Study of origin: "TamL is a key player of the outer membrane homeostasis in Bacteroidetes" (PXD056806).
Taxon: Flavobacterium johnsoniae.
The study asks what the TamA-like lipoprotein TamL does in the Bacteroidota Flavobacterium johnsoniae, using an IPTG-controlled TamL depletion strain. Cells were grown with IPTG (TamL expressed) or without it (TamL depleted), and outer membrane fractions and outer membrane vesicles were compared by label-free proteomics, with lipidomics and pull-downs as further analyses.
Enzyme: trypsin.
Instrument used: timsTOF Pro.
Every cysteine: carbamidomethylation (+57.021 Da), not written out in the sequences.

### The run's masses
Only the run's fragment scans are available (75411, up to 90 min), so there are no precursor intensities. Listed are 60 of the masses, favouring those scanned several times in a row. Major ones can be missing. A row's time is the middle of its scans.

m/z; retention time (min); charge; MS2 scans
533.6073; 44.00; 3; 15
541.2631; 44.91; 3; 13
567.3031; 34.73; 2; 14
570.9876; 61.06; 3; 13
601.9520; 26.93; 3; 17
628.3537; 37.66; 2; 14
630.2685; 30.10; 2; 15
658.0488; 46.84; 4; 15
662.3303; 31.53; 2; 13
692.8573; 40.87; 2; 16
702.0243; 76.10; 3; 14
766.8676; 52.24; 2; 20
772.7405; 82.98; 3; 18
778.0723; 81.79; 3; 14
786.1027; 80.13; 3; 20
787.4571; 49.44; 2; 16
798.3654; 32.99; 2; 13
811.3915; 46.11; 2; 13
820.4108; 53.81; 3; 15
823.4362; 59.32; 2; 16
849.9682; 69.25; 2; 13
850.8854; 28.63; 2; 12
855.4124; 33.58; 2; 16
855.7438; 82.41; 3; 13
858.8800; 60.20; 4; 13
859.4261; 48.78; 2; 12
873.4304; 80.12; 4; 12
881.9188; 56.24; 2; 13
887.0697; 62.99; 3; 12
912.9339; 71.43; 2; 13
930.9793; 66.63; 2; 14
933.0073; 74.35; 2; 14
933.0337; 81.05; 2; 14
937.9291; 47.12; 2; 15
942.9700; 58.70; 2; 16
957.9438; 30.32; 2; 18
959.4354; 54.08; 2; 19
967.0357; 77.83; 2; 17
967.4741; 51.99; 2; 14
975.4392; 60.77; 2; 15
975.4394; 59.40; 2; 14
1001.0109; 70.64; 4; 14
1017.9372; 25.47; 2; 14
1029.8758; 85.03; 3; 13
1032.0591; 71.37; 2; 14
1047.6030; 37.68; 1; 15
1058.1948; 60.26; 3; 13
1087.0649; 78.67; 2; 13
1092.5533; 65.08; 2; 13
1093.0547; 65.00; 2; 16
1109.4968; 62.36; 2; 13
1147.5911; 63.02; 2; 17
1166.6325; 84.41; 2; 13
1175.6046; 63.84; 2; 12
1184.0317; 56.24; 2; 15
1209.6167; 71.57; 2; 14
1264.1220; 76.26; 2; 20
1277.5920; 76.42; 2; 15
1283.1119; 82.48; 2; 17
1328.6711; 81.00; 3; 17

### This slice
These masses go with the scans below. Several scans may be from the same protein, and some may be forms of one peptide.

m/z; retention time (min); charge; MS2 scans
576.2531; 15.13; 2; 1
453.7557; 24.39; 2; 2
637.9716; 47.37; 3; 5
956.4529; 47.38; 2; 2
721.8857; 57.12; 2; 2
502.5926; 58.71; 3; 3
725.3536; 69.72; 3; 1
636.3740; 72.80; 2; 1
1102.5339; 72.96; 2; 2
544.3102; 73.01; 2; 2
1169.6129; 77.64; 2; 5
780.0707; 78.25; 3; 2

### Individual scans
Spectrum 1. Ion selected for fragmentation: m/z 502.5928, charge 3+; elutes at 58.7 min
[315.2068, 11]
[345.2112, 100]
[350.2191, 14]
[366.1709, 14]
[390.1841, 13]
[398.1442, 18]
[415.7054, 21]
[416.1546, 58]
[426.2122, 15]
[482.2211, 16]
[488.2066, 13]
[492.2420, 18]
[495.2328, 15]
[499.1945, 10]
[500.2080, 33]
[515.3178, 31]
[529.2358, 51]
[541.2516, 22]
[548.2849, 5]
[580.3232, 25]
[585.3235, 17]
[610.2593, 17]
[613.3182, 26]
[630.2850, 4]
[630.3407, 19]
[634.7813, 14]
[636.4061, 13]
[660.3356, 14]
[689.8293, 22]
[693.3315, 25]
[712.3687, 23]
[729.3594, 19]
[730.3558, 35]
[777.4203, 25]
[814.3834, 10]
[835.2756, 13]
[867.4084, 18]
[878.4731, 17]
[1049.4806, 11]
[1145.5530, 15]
Ion assignments: 345.2112 = y3 +PTK, 515.3178 = y5 +GL, 630.3407 = y6 +D, 777.4203 = y7 +F, 878.4731 = y8 +T, 416.1546 = b3 +YDH, 529.2358 = b4 +L, 729.3594 = b6 +VT, 613.3182 = y6-NH3, 398.1442 = b3-H2O, 350.2191 = int(HLV)
Proposed peptide: YDHLVTFDGLPTK
Probability: 0.99
Source protein: HAD-superfamily hydrolase, subfamily IA, variant 3 (Fjoh_0350, A5FN28)

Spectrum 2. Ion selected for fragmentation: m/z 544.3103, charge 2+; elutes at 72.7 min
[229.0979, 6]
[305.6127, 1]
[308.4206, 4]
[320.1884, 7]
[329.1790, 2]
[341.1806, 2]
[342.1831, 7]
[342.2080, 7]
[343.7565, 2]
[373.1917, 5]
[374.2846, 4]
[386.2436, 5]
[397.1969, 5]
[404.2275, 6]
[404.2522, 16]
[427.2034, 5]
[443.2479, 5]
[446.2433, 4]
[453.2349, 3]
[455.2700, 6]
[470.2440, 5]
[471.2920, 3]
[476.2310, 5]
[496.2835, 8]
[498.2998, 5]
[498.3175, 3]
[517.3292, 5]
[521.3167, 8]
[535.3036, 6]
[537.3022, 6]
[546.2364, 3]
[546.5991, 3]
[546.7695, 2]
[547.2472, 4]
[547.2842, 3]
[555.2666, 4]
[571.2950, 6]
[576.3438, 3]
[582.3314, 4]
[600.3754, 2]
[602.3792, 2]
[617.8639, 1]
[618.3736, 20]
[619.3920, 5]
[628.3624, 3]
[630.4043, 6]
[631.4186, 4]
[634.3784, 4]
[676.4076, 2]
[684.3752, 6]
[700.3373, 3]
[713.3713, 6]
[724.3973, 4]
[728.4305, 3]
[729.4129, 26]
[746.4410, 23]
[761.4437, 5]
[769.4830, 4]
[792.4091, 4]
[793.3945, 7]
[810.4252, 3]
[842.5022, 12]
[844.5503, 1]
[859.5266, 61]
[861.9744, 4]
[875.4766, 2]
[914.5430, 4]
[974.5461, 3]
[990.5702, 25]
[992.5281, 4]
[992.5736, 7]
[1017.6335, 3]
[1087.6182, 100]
Ion assignments: 404.2522 = y4, 517.3292 = y5 +I, 618.3736 = y6 +T, 746.4410 = y7 +Q, 859.5266 = y8 +I, 990.5702 = y9 +M, 229.0979 = b2 +PM, 342.1831 = b3 +I, 470.2440 = b4 +Q, 571.2950 = b5 +T, 684.3752 = b6 +I, 386.2436 = y4-H2O, 600.3754 = y6-H2O, 728.4305 = y7-H2O, 729.4129 = y7-NH3, 842.5022 = y8-NH3, 810.4252 = b8-H2O, 535.3036 = prec-H2O++, 1087.6182 = prec, 373.1917 = int(MIQ)
Proposed peptide: PMIQTIGSLK
Probability: 0.99
Source protein: Glycine C-acetyltransferase (SAMN05444388_105165, A0A1M5NXX2)

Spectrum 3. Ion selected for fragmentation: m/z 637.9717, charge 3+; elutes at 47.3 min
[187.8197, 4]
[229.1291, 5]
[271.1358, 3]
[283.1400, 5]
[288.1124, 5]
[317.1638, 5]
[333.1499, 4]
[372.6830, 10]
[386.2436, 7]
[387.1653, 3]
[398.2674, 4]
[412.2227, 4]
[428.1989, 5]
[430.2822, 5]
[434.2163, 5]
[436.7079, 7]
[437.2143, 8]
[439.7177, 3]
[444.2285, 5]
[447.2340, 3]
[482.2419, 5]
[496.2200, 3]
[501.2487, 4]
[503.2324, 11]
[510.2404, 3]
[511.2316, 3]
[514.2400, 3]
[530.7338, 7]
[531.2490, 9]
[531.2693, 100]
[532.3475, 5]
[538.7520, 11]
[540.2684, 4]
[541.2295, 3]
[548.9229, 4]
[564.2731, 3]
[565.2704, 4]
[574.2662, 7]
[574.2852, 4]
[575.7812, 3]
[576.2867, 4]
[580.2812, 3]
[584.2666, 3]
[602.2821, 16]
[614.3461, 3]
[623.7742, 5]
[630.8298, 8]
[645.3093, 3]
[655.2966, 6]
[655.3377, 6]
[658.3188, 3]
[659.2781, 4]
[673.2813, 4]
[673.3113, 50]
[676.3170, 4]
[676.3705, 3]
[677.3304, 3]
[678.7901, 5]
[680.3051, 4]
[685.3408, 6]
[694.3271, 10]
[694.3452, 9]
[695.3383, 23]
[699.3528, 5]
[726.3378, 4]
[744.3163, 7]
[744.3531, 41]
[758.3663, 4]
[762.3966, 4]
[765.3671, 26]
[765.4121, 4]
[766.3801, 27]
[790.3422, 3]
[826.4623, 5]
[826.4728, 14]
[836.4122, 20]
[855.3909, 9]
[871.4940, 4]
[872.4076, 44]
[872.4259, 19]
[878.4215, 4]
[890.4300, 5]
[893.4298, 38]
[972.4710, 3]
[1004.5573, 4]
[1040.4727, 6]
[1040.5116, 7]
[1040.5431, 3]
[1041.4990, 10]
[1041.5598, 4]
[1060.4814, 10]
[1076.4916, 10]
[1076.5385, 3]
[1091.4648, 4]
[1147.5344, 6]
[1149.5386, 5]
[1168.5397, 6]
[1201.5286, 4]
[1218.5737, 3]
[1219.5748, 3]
Ion assignments: 434.2163 = y4, 531.2693 = y5 +P, 694.3271 = y6 +Y, 765.3671 = y7 +A, 836.4122 = y8 +A, 893.4298 = y9 +G, 1040.5116 = y10 +F, 1168.5397 = y11 +Q, 531.2490 = b5, 602.2821 = b6 +A, 673.3113 = b7 +A, 744.3531 = b8 +A, 372.6830 = b8++, 872.4076 = b9 +Q, 436.7079 = b9++, 510.2404 = b10++ +F, 1076.4916 = b11 +G, 538.7520 = b11++, 1147.5344 = b12 +A, 574.2662 = b12++, 1218.5737 = b13 +A, 229.1291 = y2-NH3, 514.2400 = y5-NH3, 584.2666 = b6-H2O, 655.2966 = b7-H2O, 726.3378 = b8-H2O, 855.3909 = b9-NH3, 428.1989 = b9-NH3++, 565.2704 = b12-H2O++, 1201.5286 = b13-NH3, 574.2852 = a6, 1219.5748 = b13 isotope
Proposed peptide: KADTDAAAQFGAAYPMGAR
Probability: 0.99
Source protein: Glycine C-acetyltransferase (SAMN05444388_105165, A0A1M5NXX2)

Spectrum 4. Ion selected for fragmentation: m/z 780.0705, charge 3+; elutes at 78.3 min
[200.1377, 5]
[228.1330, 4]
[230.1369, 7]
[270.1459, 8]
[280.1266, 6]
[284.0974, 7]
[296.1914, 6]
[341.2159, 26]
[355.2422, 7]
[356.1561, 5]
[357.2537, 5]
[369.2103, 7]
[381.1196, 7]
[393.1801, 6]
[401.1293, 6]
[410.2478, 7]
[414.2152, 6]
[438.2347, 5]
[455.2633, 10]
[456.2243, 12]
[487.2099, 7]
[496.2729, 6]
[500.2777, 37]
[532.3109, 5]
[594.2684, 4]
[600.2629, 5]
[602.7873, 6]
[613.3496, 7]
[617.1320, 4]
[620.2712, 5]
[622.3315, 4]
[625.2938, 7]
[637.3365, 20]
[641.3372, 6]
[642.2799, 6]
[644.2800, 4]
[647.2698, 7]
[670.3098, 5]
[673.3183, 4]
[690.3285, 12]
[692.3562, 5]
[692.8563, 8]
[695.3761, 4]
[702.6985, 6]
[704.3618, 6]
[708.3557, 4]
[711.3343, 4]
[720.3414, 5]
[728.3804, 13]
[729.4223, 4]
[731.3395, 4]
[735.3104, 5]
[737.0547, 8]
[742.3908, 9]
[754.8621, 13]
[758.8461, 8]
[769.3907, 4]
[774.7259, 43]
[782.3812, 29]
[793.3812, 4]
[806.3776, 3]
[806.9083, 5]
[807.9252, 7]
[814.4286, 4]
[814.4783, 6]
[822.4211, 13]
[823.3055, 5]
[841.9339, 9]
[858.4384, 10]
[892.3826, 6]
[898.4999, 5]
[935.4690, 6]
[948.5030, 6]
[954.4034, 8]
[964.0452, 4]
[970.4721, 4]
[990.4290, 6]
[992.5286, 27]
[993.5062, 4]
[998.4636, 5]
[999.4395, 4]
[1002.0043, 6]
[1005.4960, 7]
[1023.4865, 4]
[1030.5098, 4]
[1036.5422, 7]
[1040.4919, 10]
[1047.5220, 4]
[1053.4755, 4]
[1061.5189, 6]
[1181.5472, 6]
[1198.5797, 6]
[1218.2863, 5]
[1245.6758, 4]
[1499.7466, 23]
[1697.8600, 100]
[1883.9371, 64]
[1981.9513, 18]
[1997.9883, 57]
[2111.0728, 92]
Ion assignments: 500.2777 = y4, 637.3365 = y5 +H, 822.4211 = y7 +AN, 992.5286 = y9 +GL, 692.3562 = y12++ +DYL, 1697.8600 = y15 +SLN, 1883.9371 = y16 +W, 1997.9883 = y17 +N, 2111.0728 = y18 +L, 704.3618 = y18+++, 228.1330 = b2 +NI, 341.2159 = b3 +L, 455.2633 = b4 +N, 641.3372 = b5 +W, 728.3804 = b6 +S, 1047.5220 = y18-NH3++, 438.2347 = b4-NH3, 711.3343 = b6-NH3, 1499.7466 = b13-NH3, 200.1377 = a2, 613.3496 = a5, 414.2152 = int(LNW), 692.8563 = y12++ isotope
Proposed peptide: NILNWSLNDYLGLANHPEVR
Probability: 0.99
Source protein: Glycine C-acetyltransferase (SAMN05444388_105165, A0A1M5NXX2)

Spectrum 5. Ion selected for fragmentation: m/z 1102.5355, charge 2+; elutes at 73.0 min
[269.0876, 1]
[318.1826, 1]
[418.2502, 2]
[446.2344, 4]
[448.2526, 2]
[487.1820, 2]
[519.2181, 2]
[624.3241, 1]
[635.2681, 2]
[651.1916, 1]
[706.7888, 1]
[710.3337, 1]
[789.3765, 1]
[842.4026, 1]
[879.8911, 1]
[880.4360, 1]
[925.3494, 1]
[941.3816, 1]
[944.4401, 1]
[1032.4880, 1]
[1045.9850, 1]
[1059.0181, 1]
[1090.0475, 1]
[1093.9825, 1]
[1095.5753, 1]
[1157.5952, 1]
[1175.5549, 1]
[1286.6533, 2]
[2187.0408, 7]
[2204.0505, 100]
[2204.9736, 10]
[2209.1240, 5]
Ion assignments: 789.3765 = y7, 1045.9850 = y18++, 318.1826 = b3 +LGF, 446.2344 = b4 +Q, 1286.6533 = b11, 2204.0505 = prec
Proposed peptide: LGFQPDECLIIEDNQN[Deamidated]GIK
Probability: 0.45
Alternative assignments: LGFQPDECLIIEDN[Deamidated]QNGIK (0.10); LGFQPDECLIIEDNQ[Deamidated]NGIK (0.05)
Too few site-determining ions to place the modification firmly.
Source protein: HAD-superfamily hydrolase, subfamily IA, variant 3 (Fjoh_0350, A5FN28), if the peptide is right

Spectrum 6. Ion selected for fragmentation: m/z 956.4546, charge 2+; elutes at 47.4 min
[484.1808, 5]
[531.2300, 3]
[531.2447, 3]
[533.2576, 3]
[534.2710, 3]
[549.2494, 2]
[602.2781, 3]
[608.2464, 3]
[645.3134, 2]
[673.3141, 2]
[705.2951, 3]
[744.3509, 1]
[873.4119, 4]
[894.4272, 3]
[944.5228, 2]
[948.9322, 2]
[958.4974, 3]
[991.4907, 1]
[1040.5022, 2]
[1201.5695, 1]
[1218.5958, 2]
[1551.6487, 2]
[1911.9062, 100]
Same neutral mass as scan 3, in a different charge state and at about the same time. Shared peaks include that scan's b5, b6, b7, b8, b13 and y10.
Ion assignments: 1040.5022 = y10, 531.2447 = b5, 602.2781 = b6 +A, 673.3141 = b7 +A, 744.3509 = b8 +A, 1218.5958 = b13, 1201.5695 = b13-NH3, 1911.9062 = prec
Proposed peptide: KADTDAAAQFGAAYPMGAR
Probability: 0.90
Source protein: Glycine C-acetyltransferase (SAMN05444388_105165, A0A1M5NXX2)

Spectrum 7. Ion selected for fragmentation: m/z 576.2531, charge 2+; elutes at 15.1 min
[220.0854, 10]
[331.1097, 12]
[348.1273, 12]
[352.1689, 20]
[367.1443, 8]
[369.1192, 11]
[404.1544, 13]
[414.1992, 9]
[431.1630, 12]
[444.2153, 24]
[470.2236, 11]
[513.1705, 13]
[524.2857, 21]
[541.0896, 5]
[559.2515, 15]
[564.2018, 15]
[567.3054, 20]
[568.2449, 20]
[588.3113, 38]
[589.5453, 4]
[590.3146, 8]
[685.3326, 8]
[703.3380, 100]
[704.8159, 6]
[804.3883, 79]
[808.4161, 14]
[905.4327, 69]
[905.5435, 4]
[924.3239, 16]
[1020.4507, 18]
Ion assignments: 588.3113 = y5, 703.3380 = y6 +D, 352.1689 = y6++, 804.3883 = y7 +T, 905.4327 = y8 +T, 1020.4507 = y9 +D, 348.1273 = b3 +MDT, 564.2018 = b5 +TD, 685.3326 = y6-H2O, 444.2153 = y8-H2O++, 431.1630 = b4-H2O, 414.1992 = int(GELN)
Proposed peptide: MDTTDGELNR
Probability: 0.99
Source protein: DNA repair protein RadA (radA, A0A1M5R5I6)

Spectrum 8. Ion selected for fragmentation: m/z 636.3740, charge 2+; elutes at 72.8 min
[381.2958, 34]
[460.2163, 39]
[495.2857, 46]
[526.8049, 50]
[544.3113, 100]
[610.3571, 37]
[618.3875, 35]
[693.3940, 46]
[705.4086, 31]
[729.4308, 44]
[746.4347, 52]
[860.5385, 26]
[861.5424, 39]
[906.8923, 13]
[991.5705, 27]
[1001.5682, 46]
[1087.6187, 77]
Ion assignments: 618.3875 = y6, 746.4347 = y7 +Q, 1087.6187 = y10 +PMI, 544.3113 = y10++
Proposed peptide: ALPMIQTIGSLK
Probability: 0.90
Source protein: Glycine C-acetyltransferase (SAMN05444388_105165, A0A1M5NXX2)

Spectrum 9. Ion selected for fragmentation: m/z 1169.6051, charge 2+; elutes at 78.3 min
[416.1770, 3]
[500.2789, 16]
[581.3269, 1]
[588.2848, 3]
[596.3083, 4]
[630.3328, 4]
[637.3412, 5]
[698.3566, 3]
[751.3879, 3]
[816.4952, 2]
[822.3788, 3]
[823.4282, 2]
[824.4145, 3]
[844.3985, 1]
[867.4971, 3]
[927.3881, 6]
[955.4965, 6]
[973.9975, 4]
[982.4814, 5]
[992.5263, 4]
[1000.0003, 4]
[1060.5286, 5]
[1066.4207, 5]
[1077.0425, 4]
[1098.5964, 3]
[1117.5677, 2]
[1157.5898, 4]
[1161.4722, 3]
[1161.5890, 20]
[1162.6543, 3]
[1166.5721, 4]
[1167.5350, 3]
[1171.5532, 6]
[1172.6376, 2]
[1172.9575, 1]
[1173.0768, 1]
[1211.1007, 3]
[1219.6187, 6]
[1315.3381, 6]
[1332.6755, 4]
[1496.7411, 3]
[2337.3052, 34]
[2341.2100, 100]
The same neutral mass as scan 4, at another charge and at about the same time. Recurring here: scan 4's y4, y5 and y9.
Ion assignments: 500.2789 = y4, 637.3412 = y5 +H, 751.3879 = y6 +N, 992.5263 = y9 +GLA, 955.4965 = b8
Proposed peptide: NILNWSLNDYLGLANHPEVR
Probability: 0.90
Source protein: Glycine C-acetyltransferase (SAMN05444388_105165, A0A1M5NXX2)

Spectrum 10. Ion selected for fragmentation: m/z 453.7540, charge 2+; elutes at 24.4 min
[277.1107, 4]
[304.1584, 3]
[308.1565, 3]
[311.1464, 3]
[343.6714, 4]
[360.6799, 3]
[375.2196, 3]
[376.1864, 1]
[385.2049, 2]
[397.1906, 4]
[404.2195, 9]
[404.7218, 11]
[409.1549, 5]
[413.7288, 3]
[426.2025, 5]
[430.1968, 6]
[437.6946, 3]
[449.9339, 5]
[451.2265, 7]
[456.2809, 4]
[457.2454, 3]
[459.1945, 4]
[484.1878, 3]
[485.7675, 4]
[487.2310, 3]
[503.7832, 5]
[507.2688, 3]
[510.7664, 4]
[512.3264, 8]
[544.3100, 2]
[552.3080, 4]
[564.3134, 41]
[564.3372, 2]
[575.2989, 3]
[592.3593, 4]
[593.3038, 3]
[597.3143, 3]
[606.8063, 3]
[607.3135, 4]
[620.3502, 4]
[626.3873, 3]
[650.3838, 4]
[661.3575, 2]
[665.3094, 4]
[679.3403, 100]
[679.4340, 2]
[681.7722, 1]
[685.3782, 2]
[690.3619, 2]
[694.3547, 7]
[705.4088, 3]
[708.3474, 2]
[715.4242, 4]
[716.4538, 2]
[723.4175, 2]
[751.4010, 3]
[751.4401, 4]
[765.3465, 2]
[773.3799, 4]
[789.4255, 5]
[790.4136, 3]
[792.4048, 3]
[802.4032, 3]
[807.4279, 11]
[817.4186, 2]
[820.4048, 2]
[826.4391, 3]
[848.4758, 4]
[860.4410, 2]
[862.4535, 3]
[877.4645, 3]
Ion assignments: 304.1584 = y2 +ER, 451.2265 = y3 +F, 564.3134 = y4 +L, 679.3403 = y5 +D, 807.4279 = y6 +K, 404.2195 = y6++, 456.2809 = b4, 789.4255 = y6-H2O, 790.4136 = y6-NH3, 376.1864 = int(DLF)
Proposed peptide: VKDLFER
Probability: 0.99
Source protein: Glycine C-acetyltransferase (SAMN05444388_105165, A0A1M5NXX2)

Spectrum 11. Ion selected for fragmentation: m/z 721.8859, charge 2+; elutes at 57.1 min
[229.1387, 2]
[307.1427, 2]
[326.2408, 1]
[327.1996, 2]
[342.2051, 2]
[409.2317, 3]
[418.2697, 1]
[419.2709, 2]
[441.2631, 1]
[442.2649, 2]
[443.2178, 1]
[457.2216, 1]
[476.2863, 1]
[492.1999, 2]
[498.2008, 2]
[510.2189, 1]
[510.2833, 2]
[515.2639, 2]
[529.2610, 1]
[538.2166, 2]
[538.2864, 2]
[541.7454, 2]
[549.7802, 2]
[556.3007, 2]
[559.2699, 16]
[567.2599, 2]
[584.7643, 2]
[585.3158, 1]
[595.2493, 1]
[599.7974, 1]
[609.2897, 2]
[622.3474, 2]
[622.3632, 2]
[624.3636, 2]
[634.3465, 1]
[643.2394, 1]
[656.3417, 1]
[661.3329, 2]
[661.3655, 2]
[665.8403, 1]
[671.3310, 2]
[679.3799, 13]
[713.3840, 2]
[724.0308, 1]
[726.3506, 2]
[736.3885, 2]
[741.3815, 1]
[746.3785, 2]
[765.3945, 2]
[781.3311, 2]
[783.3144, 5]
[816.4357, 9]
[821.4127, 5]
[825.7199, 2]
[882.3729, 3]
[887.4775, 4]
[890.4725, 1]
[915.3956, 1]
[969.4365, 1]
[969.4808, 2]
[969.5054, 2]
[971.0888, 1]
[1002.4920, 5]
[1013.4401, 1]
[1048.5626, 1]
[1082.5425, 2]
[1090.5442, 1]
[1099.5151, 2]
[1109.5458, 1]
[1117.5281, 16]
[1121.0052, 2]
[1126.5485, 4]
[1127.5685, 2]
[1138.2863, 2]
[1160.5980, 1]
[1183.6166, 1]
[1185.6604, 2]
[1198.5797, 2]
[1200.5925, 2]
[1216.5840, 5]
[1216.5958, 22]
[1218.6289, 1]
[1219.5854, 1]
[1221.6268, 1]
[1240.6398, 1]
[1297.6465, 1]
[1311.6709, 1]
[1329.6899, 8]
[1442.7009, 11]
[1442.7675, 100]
Ion assignments: 418.2697 = y4, 622.3632 = y6 +FG, 679.3799 = y7 +G, 816.4357 = y8 +H, 887.4775 = y9 +A, 1002.4920 = y10 +D, 1117.5281 = y11 +D, 559.2699 = y11++, 1216.5958 = y12 +V, 1329.6899 = y13 +L, 326.2408 = b3 +LLV, 441.2631 = b4 +D, 556.3007 = b5 +D, 821.4127 = b8 +AHG, 1126.5485 = b11 +FGT, 661.3655 = y7-H2O, 1099.5151 = y11-H2O, 1198.5797 = y12-H2O, 599.7974 = y12-H2O++, 1311.6709 = y13-H2O, 656.3417 = y13-H2O++, 538.2864 = b5-H2O, 746.3785 = b7-H2O, 1221.6268 = b12-H2O, 713.3840 = prec-NH3++, 1442.7675 = prec
Proposed peptide: LLVDDAHGFGTLGK
Probability: 0.99
Source protein: Glycine C-acetyltransferase (SAMN05444388_105165, A0A1M5NXX2)

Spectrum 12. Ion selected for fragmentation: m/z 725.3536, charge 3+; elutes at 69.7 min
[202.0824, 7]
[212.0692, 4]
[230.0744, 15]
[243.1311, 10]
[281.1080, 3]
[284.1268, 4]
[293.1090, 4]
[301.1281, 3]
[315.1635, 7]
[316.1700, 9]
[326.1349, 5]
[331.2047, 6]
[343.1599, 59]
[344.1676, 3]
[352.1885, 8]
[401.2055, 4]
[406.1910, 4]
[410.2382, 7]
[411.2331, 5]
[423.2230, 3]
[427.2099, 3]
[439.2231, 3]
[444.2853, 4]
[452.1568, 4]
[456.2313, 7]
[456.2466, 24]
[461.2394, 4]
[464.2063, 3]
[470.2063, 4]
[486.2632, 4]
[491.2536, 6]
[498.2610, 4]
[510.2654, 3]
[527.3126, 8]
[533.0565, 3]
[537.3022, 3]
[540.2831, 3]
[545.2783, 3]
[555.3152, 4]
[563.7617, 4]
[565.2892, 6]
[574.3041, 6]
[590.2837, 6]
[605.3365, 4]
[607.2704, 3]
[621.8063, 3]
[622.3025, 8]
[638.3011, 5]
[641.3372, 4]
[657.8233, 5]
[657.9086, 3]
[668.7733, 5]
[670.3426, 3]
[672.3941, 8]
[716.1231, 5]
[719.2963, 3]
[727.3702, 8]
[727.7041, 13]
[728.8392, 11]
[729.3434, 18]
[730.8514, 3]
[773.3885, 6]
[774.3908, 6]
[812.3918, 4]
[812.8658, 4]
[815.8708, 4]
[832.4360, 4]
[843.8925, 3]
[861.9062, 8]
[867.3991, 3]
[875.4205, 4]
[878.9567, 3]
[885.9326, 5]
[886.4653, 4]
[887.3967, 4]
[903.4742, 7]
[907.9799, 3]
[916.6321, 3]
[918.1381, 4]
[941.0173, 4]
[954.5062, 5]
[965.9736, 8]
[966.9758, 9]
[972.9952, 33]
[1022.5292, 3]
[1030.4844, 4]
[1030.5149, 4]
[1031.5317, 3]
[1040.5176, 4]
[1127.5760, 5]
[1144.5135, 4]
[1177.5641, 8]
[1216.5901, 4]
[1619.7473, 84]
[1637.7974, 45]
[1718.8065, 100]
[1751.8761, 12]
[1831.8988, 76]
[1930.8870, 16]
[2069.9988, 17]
Ion assignments: 331.2047 = y3 +GVR, 672.3941 = y6 +IID, 832.4360 = y7 +C, 903.4742 = y8 +A, 1040.5176 = y9 +H, 1127.5760 = y10 +S, 621.8063 = y11++ +D, 728.8392 = y13++ +DV, 1619.7473 = y14 +Y, 1718.8065 = y15 +V, 1831.8988 = y16 +I, 972.9952 = y17++ +I, 1030.5149 = y18++ +D, 230.0744 = b2 +ND, 343.1599 = b3 +I, 456.2466 = b4 +I, 555.3152 = b5 +V, 1022.5292 = y9-H2O, 212.0692 = b2-H2O, 326.1349 = b3-NH3, 439.2231 = b4-NH3, 537.3022 = b5-H2O, 1030.4844 = b9-NH3, 202.0824 = a2, 315.1635 = a3, 491.2536 = int(IVYD), 729.3434 = y13++ isotope
Proposed peptide: NDIIVYDVDSHACIIDGVR
Probability: 0.99
Source protein: Glycine C-acetyltransferase (SAMN05444388_105165, A0A1M5NXX2)

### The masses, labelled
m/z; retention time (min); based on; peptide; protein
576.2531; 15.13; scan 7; MDTTDGELNR; radA
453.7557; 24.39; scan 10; VKDLFER; Glycine C-acetyltransferase (A0A1M5NXX2)
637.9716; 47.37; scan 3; KADTDAAAQFGAAYPMGAR; Glycine C-acetyltransferase (A0A1M5NXX2)
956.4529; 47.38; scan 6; KADTDAAAQFGAAYPMGAR; Glycine C-acetyltransferase (A0A1M5NXX2)
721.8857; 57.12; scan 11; LLVDDAHGFGTLGK; Glycine C-acetyltransferase (A0A1M5NXX2)
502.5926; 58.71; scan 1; YDHLVTFDGLPTK; HAD-superfamily hydrolase, subfamily IA, variant 3 (A5FN28)
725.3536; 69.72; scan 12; NDIIVYDVDSHACIIDGVR; Glycine C-acetyltransferase (A0A1M5NXX2)
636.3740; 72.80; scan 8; ALPMIQTIGSLK; Glycine C-acetyltransferase (A0A1M5NXX2)
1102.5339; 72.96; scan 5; LGFQPDECLIIEDNQN[Deamidated]GIK (only a guess); HAD-superfamily hydrolase, subfamily IA, variant 3 (A5FN28), if the peptide is right
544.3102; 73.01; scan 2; PMIQTIGSLK; Glycine C-acetyltransferase (A0A1M5NXX2)
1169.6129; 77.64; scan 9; NILNWSLNDYLGLANHPEVR; Glycine C-acetyltransferase (A0A1M5NXX2)
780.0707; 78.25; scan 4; NILNWSLNDYLGLANHPEVR; Glycine C-acetyltransferase (A0A1M5NXX2)

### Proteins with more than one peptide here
- Scans 2, 3, 4, 6, 8, 9, 10, 11 and 12: 7 peptides of Glycine C-acetyltransferase (SAMN05444388_105165, A0A1M5NXX2). These scans cover residues 2-8, 46-84, 130-148, 214-227 and 282-293 of its 419 residues.